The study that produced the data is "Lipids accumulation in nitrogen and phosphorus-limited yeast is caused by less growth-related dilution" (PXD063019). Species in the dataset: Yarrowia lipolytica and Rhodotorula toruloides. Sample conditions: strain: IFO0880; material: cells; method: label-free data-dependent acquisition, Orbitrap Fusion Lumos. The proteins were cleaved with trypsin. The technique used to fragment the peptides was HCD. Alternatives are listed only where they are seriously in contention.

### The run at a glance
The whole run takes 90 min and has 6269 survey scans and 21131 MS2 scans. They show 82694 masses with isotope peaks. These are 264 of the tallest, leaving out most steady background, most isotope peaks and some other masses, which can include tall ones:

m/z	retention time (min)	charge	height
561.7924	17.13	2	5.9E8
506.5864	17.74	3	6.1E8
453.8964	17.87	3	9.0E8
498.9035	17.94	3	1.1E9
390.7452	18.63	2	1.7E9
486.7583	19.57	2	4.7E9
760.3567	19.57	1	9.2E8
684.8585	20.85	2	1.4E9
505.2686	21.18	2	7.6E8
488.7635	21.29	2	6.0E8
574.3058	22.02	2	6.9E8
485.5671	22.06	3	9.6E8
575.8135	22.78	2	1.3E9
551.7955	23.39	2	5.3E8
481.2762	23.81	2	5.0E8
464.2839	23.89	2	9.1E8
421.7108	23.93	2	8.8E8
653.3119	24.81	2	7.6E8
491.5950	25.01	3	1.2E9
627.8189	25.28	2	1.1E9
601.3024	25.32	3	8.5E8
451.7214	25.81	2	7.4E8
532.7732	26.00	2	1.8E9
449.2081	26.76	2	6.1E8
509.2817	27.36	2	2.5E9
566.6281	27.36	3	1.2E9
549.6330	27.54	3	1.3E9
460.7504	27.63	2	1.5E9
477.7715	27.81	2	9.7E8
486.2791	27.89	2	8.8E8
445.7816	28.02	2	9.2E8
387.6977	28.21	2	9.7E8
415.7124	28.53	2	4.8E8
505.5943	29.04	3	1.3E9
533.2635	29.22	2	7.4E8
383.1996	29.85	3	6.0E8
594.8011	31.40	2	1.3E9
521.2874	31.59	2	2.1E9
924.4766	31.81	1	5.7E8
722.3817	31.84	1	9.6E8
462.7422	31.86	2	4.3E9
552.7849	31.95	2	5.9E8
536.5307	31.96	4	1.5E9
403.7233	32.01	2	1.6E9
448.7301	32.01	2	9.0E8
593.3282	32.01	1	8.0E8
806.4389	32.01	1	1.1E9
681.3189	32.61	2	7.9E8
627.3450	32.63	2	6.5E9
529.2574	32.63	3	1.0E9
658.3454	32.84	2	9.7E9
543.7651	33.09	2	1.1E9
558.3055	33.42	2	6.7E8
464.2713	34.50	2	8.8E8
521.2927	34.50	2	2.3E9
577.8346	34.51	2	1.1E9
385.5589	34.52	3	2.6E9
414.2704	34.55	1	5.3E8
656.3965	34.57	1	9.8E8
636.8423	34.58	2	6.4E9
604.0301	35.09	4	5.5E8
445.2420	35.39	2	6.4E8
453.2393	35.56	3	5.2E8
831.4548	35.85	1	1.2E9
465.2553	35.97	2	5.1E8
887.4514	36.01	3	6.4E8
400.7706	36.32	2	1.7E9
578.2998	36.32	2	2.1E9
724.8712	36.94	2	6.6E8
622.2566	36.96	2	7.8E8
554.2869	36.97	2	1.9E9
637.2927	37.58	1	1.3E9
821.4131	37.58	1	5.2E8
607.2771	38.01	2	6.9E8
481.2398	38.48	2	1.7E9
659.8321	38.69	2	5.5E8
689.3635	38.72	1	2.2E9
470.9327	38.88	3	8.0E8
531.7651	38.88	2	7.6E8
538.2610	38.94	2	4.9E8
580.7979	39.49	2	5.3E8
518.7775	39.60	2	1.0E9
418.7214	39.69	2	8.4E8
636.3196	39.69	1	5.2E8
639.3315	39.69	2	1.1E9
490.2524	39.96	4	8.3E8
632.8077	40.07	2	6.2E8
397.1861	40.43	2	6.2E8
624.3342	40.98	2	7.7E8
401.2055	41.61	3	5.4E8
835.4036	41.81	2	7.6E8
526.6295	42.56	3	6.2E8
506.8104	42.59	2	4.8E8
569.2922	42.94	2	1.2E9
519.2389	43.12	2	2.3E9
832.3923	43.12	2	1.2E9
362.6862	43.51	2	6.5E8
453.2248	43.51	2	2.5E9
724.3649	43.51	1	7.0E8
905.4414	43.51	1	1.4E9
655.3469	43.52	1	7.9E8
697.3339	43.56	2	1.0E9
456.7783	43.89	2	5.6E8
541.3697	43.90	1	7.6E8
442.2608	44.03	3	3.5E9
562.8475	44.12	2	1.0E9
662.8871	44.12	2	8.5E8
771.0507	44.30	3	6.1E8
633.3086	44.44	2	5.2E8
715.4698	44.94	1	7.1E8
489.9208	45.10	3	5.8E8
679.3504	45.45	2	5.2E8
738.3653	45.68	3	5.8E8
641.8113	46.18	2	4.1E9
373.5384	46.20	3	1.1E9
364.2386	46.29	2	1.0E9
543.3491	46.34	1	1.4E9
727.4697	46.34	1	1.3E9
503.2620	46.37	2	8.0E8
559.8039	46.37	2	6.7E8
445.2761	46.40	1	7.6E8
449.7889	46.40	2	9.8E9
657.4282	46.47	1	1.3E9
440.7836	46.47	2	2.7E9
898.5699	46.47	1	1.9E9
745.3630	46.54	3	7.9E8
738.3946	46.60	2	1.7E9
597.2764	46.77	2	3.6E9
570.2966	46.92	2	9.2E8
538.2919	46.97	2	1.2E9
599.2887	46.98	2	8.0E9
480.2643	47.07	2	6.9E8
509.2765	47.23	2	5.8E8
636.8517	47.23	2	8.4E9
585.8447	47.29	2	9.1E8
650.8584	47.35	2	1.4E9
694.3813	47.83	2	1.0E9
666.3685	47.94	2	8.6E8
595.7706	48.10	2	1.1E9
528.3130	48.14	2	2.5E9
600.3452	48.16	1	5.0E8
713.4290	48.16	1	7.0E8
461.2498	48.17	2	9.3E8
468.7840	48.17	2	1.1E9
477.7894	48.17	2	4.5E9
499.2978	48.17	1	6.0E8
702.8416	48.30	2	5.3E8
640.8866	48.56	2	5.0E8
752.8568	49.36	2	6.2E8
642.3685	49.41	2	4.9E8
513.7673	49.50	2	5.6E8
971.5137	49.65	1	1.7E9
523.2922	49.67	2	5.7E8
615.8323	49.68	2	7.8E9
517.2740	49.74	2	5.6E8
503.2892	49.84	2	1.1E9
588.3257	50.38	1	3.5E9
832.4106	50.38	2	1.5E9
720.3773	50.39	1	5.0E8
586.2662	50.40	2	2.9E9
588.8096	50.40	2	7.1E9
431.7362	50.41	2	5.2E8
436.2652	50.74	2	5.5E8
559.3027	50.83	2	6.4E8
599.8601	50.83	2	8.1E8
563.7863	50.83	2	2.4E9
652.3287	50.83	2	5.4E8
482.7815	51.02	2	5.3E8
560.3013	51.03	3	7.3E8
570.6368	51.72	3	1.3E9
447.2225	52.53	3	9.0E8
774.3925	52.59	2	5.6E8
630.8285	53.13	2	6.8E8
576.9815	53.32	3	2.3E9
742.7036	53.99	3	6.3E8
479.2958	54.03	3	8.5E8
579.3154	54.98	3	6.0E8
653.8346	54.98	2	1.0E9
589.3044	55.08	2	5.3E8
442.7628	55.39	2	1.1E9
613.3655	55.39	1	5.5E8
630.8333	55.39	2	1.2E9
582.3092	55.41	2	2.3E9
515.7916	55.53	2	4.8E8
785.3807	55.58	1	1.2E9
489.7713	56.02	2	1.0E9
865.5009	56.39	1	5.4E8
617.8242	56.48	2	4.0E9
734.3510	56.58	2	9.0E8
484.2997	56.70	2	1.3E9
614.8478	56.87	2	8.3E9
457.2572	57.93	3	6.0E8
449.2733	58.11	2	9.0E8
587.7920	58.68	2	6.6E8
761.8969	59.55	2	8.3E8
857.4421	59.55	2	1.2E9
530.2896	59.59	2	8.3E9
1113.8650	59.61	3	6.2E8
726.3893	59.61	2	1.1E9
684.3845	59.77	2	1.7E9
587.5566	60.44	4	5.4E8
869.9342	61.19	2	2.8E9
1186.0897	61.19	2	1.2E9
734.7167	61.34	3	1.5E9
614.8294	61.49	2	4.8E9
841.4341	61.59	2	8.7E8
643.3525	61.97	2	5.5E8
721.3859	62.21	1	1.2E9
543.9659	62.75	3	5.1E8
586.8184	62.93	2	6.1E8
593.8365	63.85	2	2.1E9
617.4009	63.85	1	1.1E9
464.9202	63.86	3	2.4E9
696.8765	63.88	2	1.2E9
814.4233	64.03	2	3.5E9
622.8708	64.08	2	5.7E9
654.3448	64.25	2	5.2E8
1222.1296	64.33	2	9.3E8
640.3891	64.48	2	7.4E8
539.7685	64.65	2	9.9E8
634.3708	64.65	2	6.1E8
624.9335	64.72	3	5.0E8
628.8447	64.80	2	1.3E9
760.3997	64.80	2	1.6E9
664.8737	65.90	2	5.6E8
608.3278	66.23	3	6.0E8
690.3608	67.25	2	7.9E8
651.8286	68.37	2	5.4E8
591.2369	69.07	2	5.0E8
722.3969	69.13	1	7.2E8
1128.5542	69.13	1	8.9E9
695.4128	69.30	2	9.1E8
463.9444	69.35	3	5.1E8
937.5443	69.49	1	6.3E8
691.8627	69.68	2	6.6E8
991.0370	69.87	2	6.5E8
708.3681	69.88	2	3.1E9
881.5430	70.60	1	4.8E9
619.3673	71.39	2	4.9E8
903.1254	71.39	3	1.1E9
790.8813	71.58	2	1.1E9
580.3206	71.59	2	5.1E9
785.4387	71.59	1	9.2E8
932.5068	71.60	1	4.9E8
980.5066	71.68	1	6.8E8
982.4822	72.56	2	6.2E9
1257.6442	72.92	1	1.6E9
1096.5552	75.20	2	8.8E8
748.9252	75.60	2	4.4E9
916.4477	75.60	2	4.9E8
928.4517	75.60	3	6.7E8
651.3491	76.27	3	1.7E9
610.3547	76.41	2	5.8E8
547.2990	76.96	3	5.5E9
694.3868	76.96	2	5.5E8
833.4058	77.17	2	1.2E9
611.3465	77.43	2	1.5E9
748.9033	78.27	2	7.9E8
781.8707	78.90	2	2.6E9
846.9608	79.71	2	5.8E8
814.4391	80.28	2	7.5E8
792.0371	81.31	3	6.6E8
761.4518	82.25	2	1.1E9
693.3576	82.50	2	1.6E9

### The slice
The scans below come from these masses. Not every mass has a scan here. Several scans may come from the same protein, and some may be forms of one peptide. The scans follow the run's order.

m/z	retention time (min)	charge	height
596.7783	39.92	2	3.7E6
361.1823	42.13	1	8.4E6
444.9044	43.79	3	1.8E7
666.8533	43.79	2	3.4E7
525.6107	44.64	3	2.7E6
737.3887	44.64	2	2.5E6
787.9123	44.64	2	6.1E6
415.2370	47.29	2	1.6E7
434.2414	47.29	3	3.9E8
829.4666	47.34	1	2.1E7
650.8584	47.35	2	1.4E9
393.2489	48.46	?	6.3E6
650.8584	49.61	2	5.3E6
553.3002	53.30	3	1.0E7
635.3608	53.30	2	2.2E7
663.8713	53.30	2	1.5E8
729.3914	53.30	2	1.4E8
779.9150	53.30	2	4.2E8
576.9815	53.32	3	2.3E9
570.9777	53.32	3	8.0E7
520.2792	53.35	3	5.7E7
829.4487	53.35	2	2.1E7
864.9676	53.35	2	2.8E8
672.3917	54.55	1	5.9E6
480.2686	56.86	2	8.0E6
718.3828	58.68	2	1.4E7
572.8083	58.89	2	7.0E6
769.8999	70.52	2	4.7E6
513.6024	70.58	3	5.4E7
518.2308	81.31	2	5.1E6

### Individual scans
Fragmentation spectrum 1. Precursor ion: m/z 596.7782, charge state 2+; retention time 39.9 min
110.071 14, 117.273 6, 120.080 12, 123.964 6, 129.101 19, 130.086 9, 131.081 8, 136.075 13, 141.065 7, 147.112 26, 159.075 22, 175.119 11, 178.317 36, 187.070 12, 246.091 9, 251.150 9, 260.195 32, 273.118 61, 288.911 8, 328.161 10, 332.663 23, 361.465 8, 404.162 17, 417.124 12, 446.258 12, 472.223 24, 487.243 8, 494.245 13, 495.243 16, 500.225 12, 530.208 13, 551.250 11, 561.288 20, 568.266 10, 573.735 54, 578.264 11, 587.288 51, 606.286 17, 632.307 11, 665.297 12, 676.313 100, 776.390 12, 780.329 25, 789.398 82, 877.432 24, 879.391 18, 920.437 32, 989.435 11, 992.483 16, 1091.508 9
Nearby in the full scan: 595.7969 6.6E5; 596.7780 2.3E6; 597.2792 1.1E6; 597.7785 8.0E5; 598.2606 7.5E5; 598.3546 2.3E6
Assigned peaks:
129.101 → y_1-H2O
130.086 → y_1-NH3
131.081 → a_2
141.065 → b_2-H2O
147.112 → y_1
159.075 → b_2
187.070 → int(DA)
246.091 → int(NM)
260.195 → y_2
273.118 → b_3
404.162 → b_4
417.124 → int(N[Deamidated]DAD)
446.258 → y_4
500.225 → b_5-NH3
561.288 → y_5
676.313 → y_6
789.398 → y_7
920.437 → y_8
1091.508 → y_10
Best hit: TGNMLN[Deamidated]DADIK, 99%

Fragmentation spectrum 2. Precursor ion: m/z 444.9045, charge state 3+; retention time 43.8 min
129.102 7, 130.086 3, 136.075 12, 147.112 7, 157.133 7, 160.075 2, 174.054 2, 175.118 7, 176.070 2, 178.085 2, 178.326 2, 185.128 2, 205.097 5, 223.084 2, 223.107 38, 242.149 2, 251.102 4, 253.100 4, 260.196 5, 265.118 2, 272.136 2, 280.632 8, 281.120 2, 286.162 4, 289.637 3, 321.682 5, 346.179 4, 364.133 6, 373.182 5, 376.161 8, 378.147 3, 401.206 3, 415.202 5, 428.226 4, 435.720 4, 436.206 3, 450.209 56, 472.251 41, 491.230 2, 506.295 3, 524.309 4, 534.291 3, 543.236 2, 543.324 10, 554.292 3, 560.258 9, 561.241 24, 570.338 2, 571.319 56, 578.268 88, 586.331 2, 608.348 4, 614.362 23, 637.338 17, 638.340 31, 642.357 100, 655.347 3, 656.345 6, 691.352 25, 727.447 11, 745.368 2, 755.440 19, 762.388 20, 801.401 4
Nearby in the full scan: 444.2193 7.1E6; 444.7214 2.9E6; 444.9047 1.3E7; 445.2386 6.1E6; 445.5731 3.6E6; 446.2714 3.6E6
Assigned peaks:
157.133 → int(AI-CO)
175.118 → y_1
185.128 → int(AI)
242.149 → int(IQ)
272.136 → b_2
281.120 → y_4-NH3++
286.162 → b_5++
289.637 → y_4++
321.682 → b_6++
346.179 → y_5++
373.182 → b_3
376.161 → y_2-NH3
450.209 → y_3
472.251 → b_4
543.324 → a_5
554.292 → b_5-NH3
560.258 → y_4-H2O
561.241 → y_4-NH3
571.319 → b_5
578.268 → y_4
614.362 → a_6
642.357 → b_6
691.352 → y_5
727.447 → a_7
745.368 → y_6-NH3
755.440 → b_7
762.388 → y_6
Best hit: RDTVVAIQGW[Dioxidation]R, 90%

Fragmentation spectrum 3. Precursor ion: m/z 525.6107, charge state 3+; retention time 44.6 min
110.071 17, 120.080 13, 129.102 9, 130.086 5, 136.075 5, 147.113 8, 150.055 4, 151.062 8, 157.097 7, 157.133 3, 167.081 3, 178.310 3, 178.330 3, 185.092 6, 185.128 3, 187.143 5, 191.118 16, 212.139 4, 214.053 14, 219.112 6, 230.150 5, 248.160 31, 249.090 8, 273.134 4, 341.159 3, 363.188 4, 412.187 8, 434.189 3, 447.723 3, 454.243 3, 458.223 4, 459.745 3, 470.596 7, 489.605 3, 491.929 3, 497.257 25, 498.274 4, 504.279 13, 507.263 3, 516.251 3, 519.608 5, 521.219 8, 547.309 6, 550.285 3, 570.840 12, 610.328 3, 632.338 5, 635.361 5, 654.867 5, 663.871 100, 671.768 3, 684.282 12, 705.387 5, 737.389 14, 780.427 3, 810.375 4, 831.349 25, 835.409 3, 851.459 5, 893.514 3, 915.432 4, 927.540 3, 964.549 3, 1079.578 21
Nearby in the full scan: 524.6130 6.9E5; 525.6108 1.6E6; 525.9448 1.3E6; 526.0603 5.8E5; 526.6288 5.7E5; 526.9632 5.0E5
Assigned peaks:
129.102 → y_1-H2O
130.086 → y_1-NH3
147.113 → y_1
157.133 → int(AI-CO)
185.092 → b_2-CH4SO
185.128 → int(AI)
230.150 → y_2-H2O
248.160 → y_2
249.090 → b_2
363.188 → y_3
458.223 → b_9++
491.929 → y_14+++
504.279 → precursor-CH4SO+++
519.608 → precursor-H2O+++
547.309 → y_5
550.285 → b_11++
570.840 → y_11++
635.361 → y_12++
654.867 → y_13-H2O++
663.871 → y_13++
705.387 → y_14-CH4SO++
737.389 → y_14++
915.432 → b_9
Best hit: TM[Oxidation]GEGRPVAIALDTK, 99%

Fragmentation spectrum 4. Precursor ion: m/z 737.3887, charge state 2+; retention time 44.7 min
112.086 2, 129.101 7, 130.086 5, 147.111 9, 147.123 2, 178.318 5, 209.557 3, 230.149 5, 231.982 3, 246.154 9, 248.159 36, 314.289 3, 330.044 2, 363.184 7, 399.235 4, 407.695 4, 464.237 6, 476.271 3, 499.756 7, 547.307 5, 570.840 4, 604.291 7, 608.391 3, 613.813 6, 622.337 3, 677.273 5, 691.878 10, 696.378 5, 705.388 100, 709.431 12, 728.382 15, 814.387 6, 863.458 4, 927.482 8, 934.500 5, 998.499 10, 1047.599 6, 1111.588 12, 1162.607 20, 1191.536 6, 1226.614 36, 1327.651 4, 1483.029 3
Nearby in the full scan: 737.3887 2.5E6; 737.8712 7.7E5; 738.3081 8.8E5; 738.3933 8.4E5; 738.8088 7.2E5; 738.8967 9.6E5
Against scan 3, this peptide measures about 101.05 Da lighter. The two peak together, so the shorter may have broken off the longer in the ion source. Recurring here: that scan's y_1, y_2, y_3, y_5 and y_11++. Moved by the same mass, divided by the ion's charge: scan 3's b_9 to 814.387 (b_8 here), b_9++ to 407.695 (b_8++ here), b_11++ to 499.756 (b_10++ here).
Assigned peaks:
112.086 → imm R-NH3
129.101 → y_1-H2O
130.086 → y_1-NH3
147.111 → y_1
230.149 → y_2-H2O
248.159 → y_2
363.184 → y_3
407.695 → b_8++
464.237 → b_9++
476.271 → y_4
499.756 → b_10++
547.307 → y_5
570.840 → y_11++
613.813 → b_12++
705.388 → precursor-CH4SO++
728.382 → precursor-H2O++
814.387 → b_8
927.482 → b_9
934.500 → b_10-CH4SO
998.499 → b_10
1111.588 → b_11
1226.614 → b_12
1327.651 → b_13
Best hit: M[Oxidation]GEGRPVAIALDTK, 99%

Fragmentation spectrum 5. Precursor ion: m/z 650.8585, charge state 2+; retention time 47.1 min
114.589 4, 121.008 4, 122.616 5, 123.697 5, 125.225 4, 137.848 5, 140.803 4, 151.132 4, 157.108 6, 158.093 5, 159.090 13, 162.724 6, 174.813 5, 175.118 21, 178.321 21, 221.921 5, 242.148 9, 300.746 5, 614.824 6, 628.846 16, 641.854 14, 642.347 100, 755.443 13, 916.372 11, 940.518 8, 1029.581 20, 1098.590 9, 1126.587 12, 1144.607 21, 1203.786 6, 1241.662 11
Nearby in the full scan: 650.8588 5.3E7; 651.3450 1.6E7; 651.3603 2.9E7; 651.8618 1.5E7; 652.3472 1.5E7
Relative to scan 2, this peptide measures about 31.99 Da lighter. The peaks in common include scan 2's b_6, b_7 and y_1.
Assigned peaks:
157.108 → y_1-H2O
158.093 → y_1-NH3
159.090 → imm W
175.118 → y_1
242.148 → int(IQ)
641.854 → precursor-H2O++
642.347 → b_6
755.443 → b_7
940.518 → b_9
1029.581 → y_9
1126.587 → b_10
1144.607 → y_10
Best hit: RDTVVAIQGWR, 99%

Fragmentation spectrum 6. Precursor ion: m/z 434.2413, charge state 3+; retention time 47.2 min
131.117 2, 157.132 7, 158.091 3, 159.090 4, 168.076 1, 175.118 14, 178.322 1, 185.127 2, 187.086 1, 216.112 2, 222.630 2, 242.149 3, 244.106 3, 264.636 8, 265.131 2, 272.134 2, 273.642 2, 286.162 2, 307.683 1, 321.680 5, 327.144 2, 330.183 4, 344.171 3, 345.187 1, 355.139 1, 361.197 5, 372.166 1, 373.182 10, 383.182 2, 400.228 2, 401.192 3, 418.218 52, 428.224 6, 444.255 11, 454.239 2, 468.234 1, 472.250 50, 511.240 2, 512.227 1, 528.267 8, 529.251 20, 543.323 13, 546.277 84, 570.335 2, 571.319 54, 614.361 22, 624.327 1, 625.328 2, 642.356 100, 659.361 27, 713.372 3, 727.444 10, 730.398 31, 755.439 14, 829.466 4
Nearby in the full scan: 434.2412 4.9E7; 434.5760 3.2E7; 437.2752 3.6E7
The same neutral mass as scan 5, in a different charge state and at about the same time. The peaks in common include that scan's b_6, b_7 and y_1.
Assigned peaks:
157.132 → int(AI-CO)
158.091 → y_1-NH3
159.090 → imm W
175.118 → y_1
185.127 → int(AI)
216.112 → int(GW-CO)
242.149 → int(IQ)
244.106 → int(GW)
265.131 → y_4-NH3++
272.134 → b_2
273.642 → y_4++
286.162 → b_5++
321.680 → b_6++
330.183 → y_5++
344.171 → y_2-NH3
345.187 → a_3
361.197 → y_2
372.166 → int(QGW)
373.182 → b_3
401.192 → y_3-NH3
418.218 → y_3
444.255 → a_4
454.239 → b_4-H2O
472.250 → b_4
528.267 → y_4-H2O
529.251 → y_4-NH3
543.323 → a_5
546.277 → y_4
571.319 → b_5
614.361 → a_6
625.328 → b_6-NH3
642.356 → b_6
659.361 → y_5
713.372 → y_6-NH3
727.444 → a_7
730.398 → y_6
755.439 → b_7
829.466 → y_7
Best hit: RDTVVAIQGWR, 99%

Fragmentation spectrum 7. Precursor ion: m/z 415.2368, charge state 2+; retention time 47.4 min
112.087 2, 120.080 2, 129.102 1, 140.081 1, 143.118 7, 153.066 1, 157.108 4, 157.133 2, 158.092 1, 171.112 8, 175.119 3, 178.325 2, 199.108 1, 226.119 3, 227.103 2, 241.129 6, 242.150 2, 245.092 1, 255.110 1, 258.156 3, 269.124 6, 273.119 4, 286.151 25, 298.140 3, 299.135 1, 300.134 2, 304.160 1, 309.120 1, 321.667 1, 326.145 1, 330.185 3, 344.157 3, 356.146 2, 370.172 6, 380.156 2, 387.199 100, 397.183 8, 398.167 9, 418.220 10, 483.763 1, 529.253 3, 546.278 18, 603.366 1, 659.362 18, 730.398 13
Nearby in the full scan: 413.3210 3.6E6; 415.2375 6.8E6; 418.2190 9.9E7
Against scan 6, this peptide measures about 471.24 Da lighter. The two peak together, so the shorter may have broken off the longer in the ion source. The peaks in common include that scan's y_1, y_3, y_4, y_5, y_5++ and y_6. Shifted by that mass: scan 6's b_6 to 171.112 (b_2 here).
Assigned peaks:
112.087 → imm R-NH3
143.118 → a_2
157.108 → y_1-H2O
158.092 → y_1-NH3
171.112 → b_2
175.119 → y_1
330.185 → y_5++
418.220 → y_3
529.253 → y_4-NH3
546.278 → y_4
659.362 → y_5
730.398 → y_6
Best hit: VAIQGWR, 99%

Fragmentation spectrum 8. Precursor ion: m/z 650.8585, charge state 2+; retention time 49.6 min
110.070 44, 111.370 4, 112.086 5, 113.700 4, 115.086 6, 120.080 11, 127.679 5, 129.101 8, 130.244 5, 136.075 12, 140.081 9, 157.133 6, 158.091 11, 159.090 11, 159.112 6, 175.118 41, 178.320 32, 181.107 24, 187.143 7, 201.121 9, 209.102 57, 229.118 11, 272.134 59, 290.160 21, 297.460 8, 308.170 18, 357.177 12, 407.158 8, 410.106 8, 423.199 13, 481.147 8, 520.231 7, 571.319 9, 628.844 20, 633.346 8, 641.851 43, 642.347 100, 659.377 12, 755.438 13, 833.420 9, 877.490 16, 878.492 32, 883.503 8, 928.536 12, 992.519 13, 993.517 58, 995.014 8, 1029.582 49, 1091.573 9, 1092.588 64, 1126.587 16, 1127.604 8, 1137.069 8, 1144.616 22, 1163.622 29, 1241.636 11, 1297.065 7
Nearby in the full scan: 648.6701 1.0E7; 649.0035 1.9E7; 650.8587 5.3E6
The same precursor as scan 5, but 2 min later. Shared peaks include that scan's b_6, b_7, b_10, y_1, y_9 and y_10.
Assigned peaks:
112.086 → imm R-NH3
158.091 → y_1-NH3
159.090 → imm W
175.118 → y_1
272.134 → b_2
571.319 → b_5
641.851 → precursor-H2O++
642.347 → b_6
755.438 → b_7
883.503 → b_8
928.536 → y_8
1029.582 → y_9
1126.587 → b_10
1127.604 → y_10-NH3
1144.616 → y_10
Best hit: RDTVVAIQGWR, 99%

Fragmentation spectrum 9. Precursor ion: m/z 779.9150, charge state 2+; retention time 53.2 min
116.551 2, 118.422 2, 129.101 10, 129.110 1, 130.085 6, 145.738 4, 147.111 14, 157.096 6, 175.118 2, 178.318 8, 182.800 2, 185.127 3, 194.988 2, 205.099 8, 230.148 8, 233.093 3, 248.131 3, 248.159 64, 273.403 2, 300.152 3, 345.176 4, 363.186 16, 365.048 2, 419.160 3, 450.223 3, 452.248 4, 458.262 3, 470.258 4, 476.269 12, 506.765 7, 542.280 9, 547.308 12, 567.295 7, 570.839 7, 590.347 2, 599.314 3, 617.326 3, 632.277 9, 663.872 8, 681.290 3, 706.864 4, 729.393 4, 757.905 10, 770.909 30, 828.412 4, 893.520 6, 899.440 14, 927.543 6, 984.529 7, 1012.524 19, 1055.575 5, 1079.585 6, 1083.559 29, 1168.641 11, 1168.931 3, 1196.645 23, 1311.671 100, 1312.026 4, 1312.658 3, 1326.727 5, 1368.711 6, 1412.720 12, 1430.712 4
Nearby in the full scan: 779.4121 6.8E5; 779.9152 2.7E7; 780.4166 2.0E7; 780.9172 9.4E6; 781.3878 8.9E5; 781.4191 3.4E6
Against scan 3, this peptide measures about 15.99 Da lighter. Shared peaks include that scan's y_1, y_2, y_3, y_5, y_11++ and y_13++. Moved by the same mass, divided by the ion's charge: that scan's b_2 to 233.093, b_9 to 899.440, b_9++ to 450.223, b_11++ to 542.280, y_14++ to 729.393.
Assigned peaks:
129.101 → y_1-H2O
130.085 → y_1-NH3
147.111 → y_1
185.127 → int(AI)
205.099 → a_2
230.148 → y_2-H2O
233.093 → b_2
248.159 → y_2
300.152 → int(ALD)
345.176 → y_3-H2O
363.186 → y_3
419.160 → b_4
450.223 → b_9++
458.262 → y_4-H2O
476.269 → y_4
506.765 → b_10++
542.280 → b_11++
547.308 → y_5
570.839 → y_11++
632.277 → b_6
663.872 → y_13++
706.864 → b_14++
729.393 → y_14++
770.909 → precursor-H2O++
828.412 → b_8
899.440 → b_9
927.543 → y_9
984.529 → a_10
1012.524 → b_10
1083.559 → b_11
1168.641 → a_12
1196.645 → b_12
1311.671 → b_13
1326.727 → y_13
1412.720 → b_14
Best hit: TMGEGRPVAIALDTK, 99%

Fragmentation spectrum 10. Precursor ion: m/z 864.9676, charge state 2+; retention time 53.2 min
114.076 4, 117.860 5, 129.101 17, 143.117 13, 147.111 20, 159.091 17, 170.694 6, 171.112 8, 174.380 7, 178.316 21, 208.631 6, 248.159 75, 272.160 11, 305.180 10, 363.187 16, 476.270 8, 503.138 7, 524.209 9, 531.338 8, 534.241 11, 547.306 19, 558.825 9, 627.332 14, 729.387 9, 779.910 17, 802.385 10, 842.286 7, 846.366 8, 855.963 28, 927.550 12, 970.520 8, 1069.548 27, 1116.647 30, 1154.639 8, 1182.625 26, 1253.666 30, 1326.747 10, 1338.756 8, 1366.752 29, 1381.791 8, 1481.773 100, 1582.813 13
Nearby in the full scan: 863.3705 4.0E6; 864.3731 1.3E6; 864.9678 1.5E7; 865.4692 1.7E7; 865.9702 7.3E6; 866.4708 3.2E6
Against scan 9, this peptide measures about 170.11 Da heavier. Shared peaks include that scan's y_1, y_2, y_3, y_4, y_5, y_9, y_13 and y_14++. Shifted by that mass, divided by the ion's charge: that scan's b_6 to 802.385 (b_8 here), b_9 to 1069.548 (b_11 here), b_10 to 1182.625 (b_12 here), b_11 to 1253.666 (b_13 here), b_11++ to 627.332 (b_13++ here).
Assigned peaks:
129.101 → y_1-H2O
143.117 → a_2
147.111 → y_1
171.112 → b_2
248.159 → y_2
272.160 → b_3
363.187 → y_3
476.270 → y_4
547.306 → y_5
627.332 → b_13++
729.387 → y_14++
779.910 → y_15++
802.385 → b_8
855.963 → precursor-H2O++
927.550 → y_9
1069.548 → b_11
1182.625 → b_12
1253.666 → b_13
1326.747 → y_13
1338.756 → a_14
1366.752 → b_14
1481.773 → b_15
1582.813 → b_16
Best hit: AVTMGEGRPVAIALDTK, 99%

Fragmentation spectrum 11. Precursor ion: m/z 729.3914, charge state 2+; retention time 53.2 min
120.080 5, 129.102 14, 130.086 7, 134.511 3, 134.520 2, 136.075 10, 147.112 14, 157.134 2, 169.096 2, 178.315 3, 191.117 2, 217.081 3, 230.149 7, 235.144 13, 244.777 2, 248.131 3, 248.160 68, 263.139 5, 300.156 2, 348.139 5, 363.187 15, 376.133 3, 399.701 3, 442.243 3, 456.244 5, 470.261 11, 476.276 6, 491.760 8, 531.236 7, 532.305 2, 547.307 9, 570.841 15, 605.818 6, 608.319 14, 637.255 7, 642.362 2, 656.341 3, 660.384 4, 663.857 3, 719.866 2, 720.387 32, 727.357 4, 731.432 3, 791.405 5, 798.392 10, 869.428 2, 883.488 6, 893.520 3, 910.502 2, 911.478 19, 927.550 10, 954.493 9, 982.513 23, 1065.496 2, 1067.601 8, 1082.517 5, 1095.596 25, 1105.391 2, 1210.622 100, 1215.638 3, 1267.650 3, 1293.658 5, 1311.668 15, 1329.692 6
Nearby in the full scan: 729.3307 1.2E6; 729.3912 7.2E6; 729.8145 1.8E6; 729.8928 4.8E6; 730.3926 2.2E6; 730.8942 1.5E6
Relative to scan 4, this peptide measures about 15.99 Da lighter. Shared peaks include that scan's y_1, y_2, y_3, y_4, y_5 and y_11++. Moved by the same mass, divided by the ion's charge: scan 4's b_8 to 798.392, b_8++ to 399.701, b_9 to 911.478, b_9++ to 456.244, b_10 to 982.513.
Assigned peaks:
129.102 → y_1-H2O
130.086 → y_1-NH3
147.112 → y_1
217.081 → int(DT)
230.149 → y_2-H2O
248.160 → y_2
300.156 → int(ALD)
363.187 → y_3
399.701 → b_8++
456.244 → b_9++
476.276 → y_4
491.760 → b_10++
531.236 → b_5
547.307 → y_5
570.841 → y_11++
605.818 → b_12++
656.341 → b_13++
660.384 → y_6
720.387 → precursor-H2O++
727.357 → b_7
731.432 → y_7
798.392 → b_8
911.478 → b_9
927.550 → y_9
982.513 → b_10
1067.601 → a_11
1095.596 → b_11
1210.622 → b_12
1293.658 → b_13-H2O
1311.668 → b_13
Best hit: MGEGRPVAIALDTK, 99%

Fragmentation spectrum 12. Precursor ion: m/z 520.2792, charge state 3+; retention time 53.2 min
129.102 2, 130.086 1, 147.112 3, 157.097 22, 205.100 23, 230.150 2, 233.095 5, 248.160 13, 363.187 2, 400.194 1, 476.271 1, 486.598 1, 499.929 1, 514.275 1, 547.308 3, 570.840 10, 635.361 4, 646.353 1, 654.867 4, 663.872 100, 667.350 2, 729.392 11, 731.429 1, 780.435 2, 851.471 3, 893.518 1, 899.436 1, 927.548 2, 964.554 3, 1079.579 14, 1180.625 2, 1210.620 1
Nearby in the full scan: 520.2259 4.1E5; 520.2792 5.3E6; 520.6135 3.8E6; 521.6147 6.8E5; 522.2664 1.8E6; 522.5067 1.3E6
Same neutral mass as scan 9, in a different charge state and at about the same time. The peaks in common include scan 9's y_2, y_3, y_4, y_5, y_9, y_11++, y_13++ and y_14++.
Assigned peaks:
129.102 → y_1-H2O
130.086 → y_1-NH3
147.112 → y_1
205.100 → a_2
230.150 → y_2-H2O
233.095 → b_2
248.160 → y_2
363.187 → y_3
400.194 → int(GEGR)
476.271 → y_4
486.598 → y_14+++
514.275 → precursor-H2O+++
547.308 → y_5
570.840 → y_11++
635.361 → y_12++
654.867 → y_13-H2O++
663.872 → y_13++
729.392 → y_14++
731.429 → y_7
899.436 → b_9
927.548 → y_9
Best hit: TMGEGRPVAIALDTK, 99%

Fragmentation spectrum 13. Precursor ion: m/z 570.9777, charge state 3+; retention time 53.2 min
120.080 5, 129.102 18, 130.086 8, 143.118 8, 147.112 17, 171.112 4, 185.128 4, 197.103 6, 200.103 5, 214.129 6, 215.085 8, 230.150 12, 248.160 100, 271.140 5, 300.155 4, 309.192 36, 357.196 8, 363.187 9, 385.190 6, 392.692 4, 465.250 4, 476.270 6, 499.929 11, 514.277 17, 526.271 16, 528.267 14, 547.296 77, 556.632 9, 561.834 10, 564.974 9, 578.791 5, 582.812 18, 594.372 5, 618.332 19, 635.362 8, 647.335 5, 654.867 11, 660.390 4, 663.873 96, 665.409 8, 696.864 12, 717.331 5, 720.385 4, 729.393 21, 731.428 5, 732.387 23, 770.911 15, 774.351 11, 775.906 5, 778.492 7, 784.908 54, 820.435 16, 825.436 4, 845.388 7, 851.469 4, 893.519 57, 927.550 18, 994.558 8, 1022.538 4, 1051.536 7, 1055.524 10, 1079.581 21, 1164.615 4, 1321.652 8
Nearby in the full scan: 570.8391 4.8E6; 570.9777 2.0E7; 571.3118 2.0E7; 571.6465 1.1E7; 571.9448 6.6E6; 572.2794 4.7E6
Compared with scan 10, this peptide measures about 18.01 Da lighter. Recurring here: that scan's b_2, y_1, y_2, y_3, y_4, y_9 and y_14++. Shifted by that mass, divided by the ion's charge: scan 10's b_11 to 1051.536, b_12 to 1164.615, b_13++ to 618.332, y_15++ to 770.911.
Assigned peaks:
129.102 → y_1-H2O
130.086 → y_1-NH3
143.118 → a_2
147.112 → y_1
171.112 → b_2
185.128 → int(AI)
214.129 → int(GR)
215.085 → int(T[Dehydrated]M)
230.150 → y_2-H2O
248.160 → y_2
300.155 → int(ALD)
357.196 → a_4
363.187 → y_3
385.190 → b_4
392.692 → b_8++
476.270 → y_4
514.277 → y_15+++
526.271 → b_11++
547.296 → y_16+++
561.834 → y_11-H2O++
564.974 → precursor-H2O+++
582.812 → b_12++
618.332 → b_13++
635.362 → y_12++
654.867 → y_13-H2O++
660.390 → y_6
663.873 → y_13++
720.385 → y_14-H2O++
729.393 → y_14++
731.428 → y_7
732.387 → b_15++
770.911 → y_15++
927.550 → y_9
1051.536 → b_11
1164.615 → b_12
Best hit: AVT[Dehydrated]MGEGRPVAIALDTK, 90%

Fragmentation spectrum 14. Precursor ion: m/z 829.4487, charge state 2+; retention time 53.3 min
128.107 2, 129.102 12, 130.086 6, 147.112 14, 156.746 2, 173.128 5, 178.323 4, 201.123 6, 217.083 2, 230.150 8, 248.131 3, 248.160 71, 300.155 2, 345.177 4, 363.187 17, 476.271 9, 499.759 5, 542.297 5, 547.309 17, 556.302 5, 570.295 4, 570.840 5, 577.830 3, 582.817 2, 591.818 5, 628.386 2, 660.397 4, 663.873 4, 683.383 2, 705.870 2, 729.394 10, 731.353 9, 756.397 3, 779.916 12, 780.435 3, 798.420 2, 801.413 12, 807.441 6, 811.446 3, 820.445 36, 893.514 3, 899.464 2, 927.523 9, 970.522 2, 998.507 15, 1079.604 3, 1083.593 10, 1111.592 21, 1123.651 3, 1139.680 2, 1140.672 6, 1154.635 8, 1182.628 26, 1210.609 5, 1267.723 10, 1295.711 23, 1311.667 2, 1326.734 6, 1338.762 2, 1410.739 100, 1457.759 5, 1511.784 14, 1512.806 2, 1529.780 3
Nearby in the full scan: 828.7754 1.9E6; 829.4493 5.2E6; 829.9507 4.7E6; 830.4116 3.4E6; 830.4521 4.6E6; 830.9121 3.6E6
Compared with scan 10, this peptide measures about 71.04 Da lighter. The two peak together, so the shorter may have broken off the longer in the ion source. The peaks in common include that scan's y_1, y_2, y_3, y_4, y_5, y_13, y_14++ and y_15++. Shifted by that mass: that scan's b_3 to 201.123 (b_2 here), b_8 to 731.353 (b_7 here), b_11 to 998.507 (b_10 here), b_12 to 1111.592 (b_11 here), b_13 to 1182.628 (b_12 here).
Assigned peaks:
129.102 → y_1-H2O
130.086 → y_1-NH3
147.112 → y_1
173.128 → a_2
201.123 → b_2
217.083 → int(DT)
230.150 → y_2-H2O
248.160 → y_2
300.155 → int(ALD)
345.177 → y_3-H2O
363.187 → y_3
476.271 → y_4
499.759 → b_10++
547.309 → y_5
556.302 → b_11++
570.840 → y_11++
582.817 → b_12-H2O++
591.818 → b_12++
660.397 → y_6
663.873 → y_13++
705.870 → b_14++
729.394 → y_14++
731.353 → b_7
756.397 → b_15++
779.916 → y_15++
820.445 → precursor-H2O++
998.507 → b_10
1083.593 → a_11
1111.592 → b_11
1123.651 → y_11-NH3
1140.672 → y_11
1154.635 → a_12
1182.628 → b_12
1267.723 → a_13
1295.711 → b_13
1326.734 → y_13
1410.739 → b_14
1511.784 → b_15
Best hit: VTMGEGRPVAIALDTK, 99%

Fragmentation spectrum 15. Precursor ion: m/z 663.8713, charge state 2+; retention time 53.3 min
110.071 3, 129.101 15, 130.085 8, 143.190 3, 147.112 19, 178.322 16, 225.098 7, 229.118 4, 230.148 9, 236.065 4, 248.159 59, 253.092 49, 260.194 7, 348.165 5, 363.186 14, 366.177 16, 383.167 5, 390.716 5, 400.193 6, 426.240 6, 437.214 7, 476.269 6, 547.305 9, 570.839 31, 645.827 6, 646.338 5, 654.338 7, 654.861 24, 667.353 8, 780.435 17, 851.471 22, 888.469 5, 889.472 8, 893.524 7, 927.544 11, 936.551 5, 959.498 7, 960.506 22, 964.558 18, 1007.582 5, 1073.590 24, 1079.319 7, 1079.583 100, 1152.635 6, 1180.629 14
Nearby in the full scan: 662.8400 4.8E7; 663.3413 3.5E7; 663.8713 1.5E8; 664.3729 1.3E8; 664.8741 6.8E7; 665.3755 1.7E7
Against scan 11, this peptide measures about 131.04 Da lighter. The two peak together, so the shorter may have broken off the longer in the ion source. Shared peaks include that scan's y_1, y_2, y_3, y_4, y_5, y_9 and y_11++. Moved by the same mass, divided by the ion's charge: scan 11's b_5 to 400.193 (b_4 here), b_8 to 667.353 (b_7 here), b_9 to 780.435 (b_8 here), b_9++ to 390.716 (b_8++ here), b_10 to 851.471 (b_9 here).
Assigned peaks:
129.101 → y_1-H2O
130.085 → y_1-NH3
147.112 → y_1
229.118 → int(LD)
230.148 → y_2-H2O
248.159 → y_2
363.186 → y_3
383.167 → b_4-NH3
390.716 → b_8++
400.193 → b_4
426.240 → b_9++
476.269 → y_4
547.305 → y_5
570.839 → y_11++
654.861 → precursor-H2O++
667.353 → b_7
780.435 → b_8
851.471 → b_9
927.544 → y_9
964.558 → b_10
1079.583 → b_11
1152.635 → a_12
1180.629 → b_12
Best hit: GEGRPVAIALDTK, 99%

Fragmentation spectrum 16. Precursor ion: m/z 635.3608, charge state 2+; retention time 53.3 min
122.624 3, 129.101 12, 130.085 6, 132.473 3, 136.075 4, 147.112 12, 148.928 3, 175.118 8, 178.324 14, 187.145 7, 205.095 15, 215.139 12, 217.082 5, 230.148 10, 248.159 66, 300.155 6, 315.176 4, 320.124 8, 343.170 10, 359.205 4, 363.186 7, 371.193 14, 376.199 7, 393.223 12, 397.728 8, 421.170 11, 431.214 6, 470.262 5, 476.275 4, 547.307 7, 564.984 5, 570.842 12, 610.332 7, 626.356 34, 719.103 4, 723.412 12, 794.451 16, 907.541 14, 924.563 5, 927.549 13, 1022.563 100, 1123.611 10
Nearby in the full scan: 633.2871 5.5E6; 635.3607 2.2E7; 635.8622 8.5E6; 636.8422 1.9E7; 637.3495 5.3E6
Against scan 15, this peptide measures about 57.02 Da lighter. The two peak together, so the shorter may have broken off the longer in the ion source. Recurring here: scan 15's y_1, y_2, y_3, y_4, y_5, y_9 and y_11++. Moved by the same mass, divided by the ion's charge: scan 15's b_4 to 343.170 (b_3 here), b_7 to 610.332 (b_6 here), b_8 to 723.412 (b_7 here), b_9 to 794.451 (b_8 here), b_9++ to 397.728 (b_8++ here).
Assigned peaks:
129.101 → y_1-H2O
130.085 → y_1-NH3
147.112 → y_1
217.082 → int(DT)
230.148 → y_2-H2O
248.159 → y_2
300.155 → int(ALD)
315.176 → a_3
343.170 → b_3
363.186 → y_3
397.728 → b_8++
476.275 → y_4
547.307 → y_5
570.842 → y_11++
610.332 → b_6
626.356 → precursor-H2O++
723.412 → b_7
794.451 → b_8
907.541 → b_9
927.549 → y_9
1022.563 → b_10
1123.611 → b_11
Best hit: EGRPVAIALDTK, 99%

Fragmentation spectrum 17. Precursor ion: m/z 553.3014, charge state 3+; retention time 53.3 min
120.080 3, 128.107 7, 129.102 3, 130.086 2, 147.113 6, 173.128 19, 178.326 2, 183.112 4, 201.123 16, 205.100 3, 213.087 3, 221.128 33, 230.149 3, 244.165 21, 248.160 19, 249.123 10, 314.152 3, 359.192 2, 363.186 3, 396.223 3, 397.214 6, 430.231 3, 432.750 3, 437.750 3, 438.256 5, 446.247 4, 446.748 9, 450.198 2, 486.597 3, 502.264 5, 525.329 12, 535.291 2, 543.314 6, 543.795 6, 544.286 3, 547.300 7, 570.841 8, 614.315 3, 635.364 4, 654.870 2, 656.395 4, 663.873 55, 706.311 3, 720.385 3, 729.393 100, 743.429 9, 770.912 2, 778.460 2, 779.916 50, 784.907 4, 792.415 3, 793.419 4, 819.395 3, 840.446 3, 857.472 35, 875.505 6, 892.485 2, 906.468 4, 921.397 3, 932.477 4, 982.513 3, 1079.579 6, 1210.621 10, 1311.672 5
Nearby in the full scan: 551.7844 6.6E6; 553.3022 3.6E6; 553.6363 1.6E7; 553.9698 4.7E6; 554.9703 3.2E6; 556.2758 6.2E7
The same neutral mass as scan 14, in a different charge state and at about the same time. The peaks in common include scan 14's b_2, y_1, y_2, y_3, y_11++, y_13++, y_14++ and y_15++.
Assigned peaks:
129.102 → y_1-H2O
130.086 → y_1-NH3
147.113 → y_1
173.128 → a_2
183.112 → b_2-H2O
201.123 → b_2
230.149 → y_2-H2O
248.160 → y_2
314.152 → b_3-H2O
363.186 → y_3
486.597 → y_14+++
570.841 → y_11++
635.364 → y_12++
654.870 → y_13-H2O++
663.873 → y_13++
720.385 → y_14-H2O++
729.393 → y_14++
770.912 → y_15-H2O++
779.916 → y_15++
Best hit: VTMGEGRPVAIALDTK, 99%

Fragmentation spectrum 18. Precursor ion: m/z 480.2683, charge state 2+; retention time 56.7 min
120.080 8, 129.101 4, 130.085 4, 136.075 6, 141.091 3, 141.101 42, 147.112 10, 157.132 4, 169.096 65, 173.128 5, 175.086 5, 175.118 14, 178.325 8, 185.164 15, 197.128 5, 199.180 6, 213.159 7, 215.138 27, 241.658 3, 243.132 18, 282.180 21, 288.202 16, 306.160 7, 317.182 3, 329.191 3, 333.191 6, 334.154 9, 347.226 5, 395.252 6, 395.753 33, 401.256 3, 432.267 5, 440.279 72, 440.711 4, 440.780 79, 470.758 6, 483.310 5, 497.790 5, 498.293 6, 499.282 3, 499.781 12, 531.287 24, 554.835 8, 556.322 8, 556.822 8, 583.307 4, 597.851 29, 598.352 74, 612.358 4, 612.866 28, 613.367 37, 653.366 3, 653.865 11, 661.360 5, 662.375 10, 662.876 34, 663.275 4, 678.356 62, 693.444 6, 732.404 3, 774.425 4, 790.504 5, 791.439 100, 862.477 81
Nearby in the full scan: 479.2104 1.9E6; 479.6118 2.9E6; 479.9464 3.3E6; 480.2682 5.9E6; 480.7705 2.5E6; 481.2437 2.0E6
Assigned peaks:
120.080 → imm F
141.101 → a_2
169.096 → b_2
175.118 → y_1
282.180 → b_3
288.202 → y_2
531.287 → y_4
678.356 → y_5
791.439 → y_6
862.477 → y_7
Best hit: PALFNELR, 99%

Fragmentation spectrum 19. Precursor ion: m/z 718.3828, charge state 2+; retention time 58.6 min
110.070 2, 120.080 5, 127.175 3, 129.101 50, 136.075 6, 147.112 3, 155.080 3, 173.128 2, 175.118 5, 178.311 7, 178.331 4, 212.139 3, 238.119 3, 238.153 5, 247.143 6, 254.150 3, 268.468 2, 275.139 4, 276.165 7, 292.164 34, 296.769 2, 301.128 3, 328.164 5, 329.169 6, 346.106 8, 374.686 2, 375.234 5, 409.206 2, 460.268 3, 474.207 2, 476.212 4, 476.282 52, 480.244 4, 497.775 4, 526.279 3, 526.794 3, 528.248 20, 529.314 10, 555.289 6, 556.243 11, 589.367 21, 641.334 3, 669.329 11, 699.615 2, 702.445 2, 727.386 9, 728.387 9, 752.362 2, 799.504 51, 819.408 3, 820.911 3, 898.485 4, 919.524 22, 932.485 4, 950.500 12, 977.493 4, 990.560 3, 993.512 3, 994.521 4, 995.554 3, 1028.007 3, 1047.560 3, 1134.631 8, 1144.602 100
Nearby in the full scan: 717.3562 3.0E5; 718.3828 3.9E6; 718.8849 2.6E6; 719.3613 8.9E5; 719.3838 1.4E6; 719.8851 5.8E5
Assigned peaks:
136.075 → imm Y
175.118 → y_1
275.139 → b_2-NH3
276.165 → y_2
292.164 → b_2
346.106 → int(PPC[Trioxidation])
375.234 → y_3
476.282 → y_4
556.243 → int(PPC[Trioxidation]PI)
589.367 → y_5
669.329 → int(PPC[Trioxidation]PII)
702.445 → y_6
799.504 → y_7
932.485 → y_8-H2O
950.500 → y_8
1047.560 → y_9
1144.602 → y_10
Best hit: YKPPC[Trioxidation]PIITVTR, 90%

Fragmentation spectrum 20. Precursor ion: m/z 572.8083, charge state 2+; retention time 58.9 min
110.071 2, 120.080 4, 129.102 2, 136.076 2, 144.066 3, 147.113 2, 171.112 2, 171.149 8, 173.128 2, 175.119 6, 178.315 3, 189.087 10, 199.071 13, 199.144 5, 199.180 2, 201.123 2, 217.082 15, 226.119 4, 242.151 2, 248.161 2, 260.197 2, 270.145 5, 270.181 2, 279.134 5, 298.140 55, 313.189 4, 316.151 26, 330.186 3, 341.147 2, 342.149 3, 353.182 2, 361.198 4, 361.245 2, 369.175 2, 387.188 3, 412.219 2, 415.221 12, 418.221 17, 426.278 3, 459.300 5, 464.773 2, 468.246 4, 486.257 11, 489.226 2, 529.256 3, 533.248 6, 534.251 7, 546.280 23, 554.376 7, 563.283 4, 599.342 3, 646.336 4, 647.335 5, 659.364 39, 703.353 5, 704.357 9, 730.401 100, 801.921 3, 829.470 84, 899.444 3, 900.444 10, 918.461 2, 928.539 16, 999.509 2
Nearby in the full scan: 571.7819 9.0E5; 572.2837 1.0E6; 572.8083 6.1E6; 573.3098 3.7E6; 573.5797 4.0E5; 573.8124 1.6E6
Against scan 6, the neutral mass is about 156.10 Da lighter. The peaks in common include that scan's y_1, y_2, y_3, y_4, y_5, y_5++, y_6 and y_7. Moved by the same mass: scan 6's b_3 to 217.082 (b_2 here), b_4 to 316.151 (b_3 here), b_5 to 415.221 (b_4 here), b_6 to 486.257 (b_5 here), b_7 to 599.342 (b_6 here).
Assigned peaks:
171.112 → int(VA)
171.149 → int(VV-CO)
173.128 → int(TV-CO)
175.119 → y_1
189.087 → a_2
199.071 → b_2-H2O
199.144 → int(VV)
201.123 → int(TV)
217.082 → b_2
242.151 → int(IQ)
270.181 → int(VVA)
298.140 → b_3-H2O
313.189 → int(AIQ)
316.151 → b_3
330.186 → y_5++
361.198 → y_2
415.221 → b_4
418.221 → y_3
464.773 → y_8++
468.246 → b_5-H2O
486.257 → b_5
529.256 → y_4-NH3
546.280 → y_4
599.342 → b_6
659.364 → y_5
730.401 → y_6
829.470 → y_7
928.539 → y_8
Best hit: DTVVAIQGWR, 99%

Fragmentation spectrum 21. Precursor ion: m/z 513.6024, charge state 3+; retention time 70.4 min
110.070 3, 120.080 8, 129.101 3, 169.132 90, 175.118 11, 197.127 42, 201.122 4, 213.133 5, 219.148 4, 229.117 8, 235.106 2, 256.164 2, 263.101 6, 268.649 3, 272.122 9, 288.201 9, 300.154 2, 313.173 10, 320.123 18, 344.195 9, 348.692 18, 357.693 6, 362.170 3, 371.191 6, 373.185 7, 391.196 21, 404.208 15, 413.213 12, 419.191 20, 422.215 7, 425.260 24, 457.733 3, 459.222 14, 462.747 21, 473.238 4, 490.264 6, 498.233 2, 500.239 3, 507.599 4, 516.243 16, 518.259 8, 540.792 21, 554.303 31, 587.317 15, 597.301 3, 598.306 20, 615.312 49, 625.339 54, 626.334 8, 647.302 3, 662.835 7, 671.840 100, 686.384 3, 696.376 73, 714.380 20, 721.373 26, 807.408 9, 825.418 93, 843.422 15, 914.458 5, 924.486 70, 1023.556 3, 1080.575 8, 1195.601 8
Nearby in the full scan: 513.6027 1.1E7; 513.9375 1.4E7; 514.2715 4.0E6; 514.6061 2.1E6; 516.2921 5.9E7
Assigned peaks:
110.070 → imm H
120.080 → imm F
169.132 → a_2
175.118 → y_1
197.127 → b_2
201.122 → int(VE-CO)
213.133 → y_3++
229.117 → int(VE)
235.106 → int(FD-CO)
256.164 → int(GVV)
263.101 → int(FD)
268.649 → y_4-H2O++
272.122 → int(DGV)
288.201 → y_2
300.154 → int(VEA)
313.173 → y_5++
320.123 → int(FDG)
344.195 → b_3
348.692 → y_6++
362.170 → int(VFD)
371.191 → int(DGVV)
404.208 → y_7-H2O++
413.213 → y_7++
419.191 → int(VFDG)
425.260 → y_3
459.222 → b_4
462.747 → y_8++
498.233 → b_5-H2O
507.599 → precursor-H2O+++
516.243 → b_5
540.792 → y_10++
554.303 → y_4
587.317 → a_6
597.301 → b_6-H2O
598.306 → y_11++
615.312 → b_6
625.339 → y_5
662.835 → y_12-H2O++
671.840 → y_12++
686.384 → a_7
696.376 → y_6
714.380 → b_7
721.373 → y_13++
807.408 → y_7-H2O
825.418 → y_7
843.422 → b_8
914.458 → b_9
924.486 → y_8
1023.556 → y_9
1080.575 → y_10
1195.601 → y_11
Best hit: PVFDGVVEAAEHIR, 90%

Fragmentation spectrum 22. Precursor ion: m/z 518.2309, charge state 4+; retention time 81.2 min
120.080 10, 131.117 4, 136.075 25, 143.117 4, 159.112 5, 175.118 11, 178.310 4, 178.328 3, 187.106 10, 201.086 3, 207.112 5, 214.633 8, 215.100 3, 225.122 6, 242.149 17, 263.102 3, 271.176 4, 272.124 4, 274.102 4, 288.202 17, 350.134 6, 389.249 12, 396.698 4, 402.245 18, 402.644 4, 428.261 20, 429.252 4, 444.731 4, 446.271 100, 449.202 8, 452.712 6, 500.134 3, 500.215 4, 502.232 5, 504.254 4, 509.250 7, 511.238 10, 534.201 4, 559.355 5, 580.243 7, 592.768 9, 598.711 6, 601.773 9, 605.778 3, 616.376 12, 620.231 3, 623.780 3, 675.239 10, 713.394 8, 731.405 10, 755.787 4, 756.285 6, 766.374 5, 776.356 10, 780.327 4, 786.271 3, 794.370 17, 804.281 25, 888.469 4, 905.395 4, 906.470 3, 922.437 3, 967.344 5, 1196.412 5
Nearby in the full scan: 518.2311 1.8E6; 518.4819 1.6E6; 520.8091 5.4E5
Assigned peaks: -
Best hit: no peptide assigned

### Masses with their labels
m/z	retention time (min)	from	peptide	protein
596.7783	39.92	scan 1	TGNMLN[Deamidated]DADIK	Pyruvate kinase (A0A0K3CAL1)
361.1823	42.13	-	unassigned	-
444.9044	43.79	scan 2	RDTVVAIQGW[Dioxidation]R	Pyruvate kinase (A0A0K3CAL1)
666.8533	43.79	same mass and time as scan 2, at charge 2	RDTVVAIQGW[Dioxidation]R	Pyruvate kinase (A0A0K3CAL1)
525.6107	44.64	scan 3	TM[Oxidation]GEGRPVAIALDTK	Pyruvate kinase (A0A0K3CAL1)
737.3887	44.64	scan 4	M[Oxidation]GEGRPVAIALDTK	Pyruvate kinase (A0A0K3CAL1)
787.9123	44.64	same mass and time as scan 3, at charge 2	TM[Oxidation]GEGRPVAIALDTK	Pyruvate kinase (A0A0K3CAL1)
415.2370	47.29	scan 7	VAIQGWR	Pyruvate kinase (A0A0K3CAL1)
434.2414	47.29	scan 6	RDTVVAIQGWR	Pyruvate kinase (A0A0K3CAL1)
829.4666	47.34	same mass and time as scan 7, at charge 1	VAIQGWR	Pyruvate kinase (A0A0K3CAL1)
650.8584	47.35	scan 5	RDTVVAIQGWR	Pyruvate kinase (A0A0K3CAL1)
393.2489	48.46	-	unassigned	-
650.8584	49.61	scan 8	RDTVVAIQGWR	Pyruvate kinase (A0A0K3CAL1)
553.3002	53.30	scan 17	VTMGEGRPVAIALDTK	Pyruvate kinase (A0A0K3CAL1)
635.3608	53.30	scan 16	EGRPVAIALDTK	Pyruvate kinase (A0A0K3CAL1)
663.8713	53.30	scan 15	GEGRPVAIALDTK	Pyruvate kinase (A0A0K3CAL1)
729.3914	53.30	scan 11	MGEGRPVAIALDTK	Pyruvate kinase (A0A0K3CAL1)
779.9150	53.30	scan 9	TMGEGRPVAIALDTK	Pyruvate kinase (A0A0K3CAL1)
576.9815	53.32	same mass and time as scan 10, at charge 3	AVTMGEGRPVAIALDTK	Pyruvate kinase (A0A0K3CAL1)
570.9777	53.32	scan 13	AVT[Dehydrated]MGEGRPVAIALDTK	Pyruvate kinase (A0A0K3CAL1)
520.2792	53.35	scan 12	TMGEGRPVAIALDTK	Pyruvate kinase (A0A0K3CAL1)
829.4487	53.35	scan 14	VTMGEGRPVAIALDTK	Pyruvate kinase (A0A0K3CAL1)
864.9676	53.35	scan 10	AVTMGEGRPVAIALDTK	Pyruvate kinase (A0A0K3CAL1)
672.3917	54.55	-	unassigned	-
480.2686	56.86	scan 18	PALFNELR	Pyruvate kinase (A0A0K3CAL1)
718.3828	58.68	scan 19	YKPPC[Trioxidation]PIITVTR	Pyruvate kinase (A0A0K3CAL1)
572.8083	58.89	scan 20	DTVVAIQGWR	Pyruvate kinase (A0A0K3CAL1)
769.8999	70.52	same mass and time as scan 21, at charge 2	PVFDGVVEAAEHIR	RRM domain-containing protein (A0A0K3CIX2)
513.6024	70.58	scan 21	PVFDGVVEAAEHIR	RRM domain-containing protein (A0A0K3CIX2)
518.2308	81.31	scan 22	unassigned	-

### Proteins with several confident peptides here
- Scans 1, 2, 3, 4, 5, 6, 7, 8, 9, 10, 11, 12, 13, 14, 15, 16, 17, 18, 19 and 20: 12 peptides of Pyruvate kinase (FGENESH: predicted gene_3.225, A0A0K3CAL1). These scans cover residues 84-100, 106-116, 375-382, 427-438 and 492-502 of its 529 residues.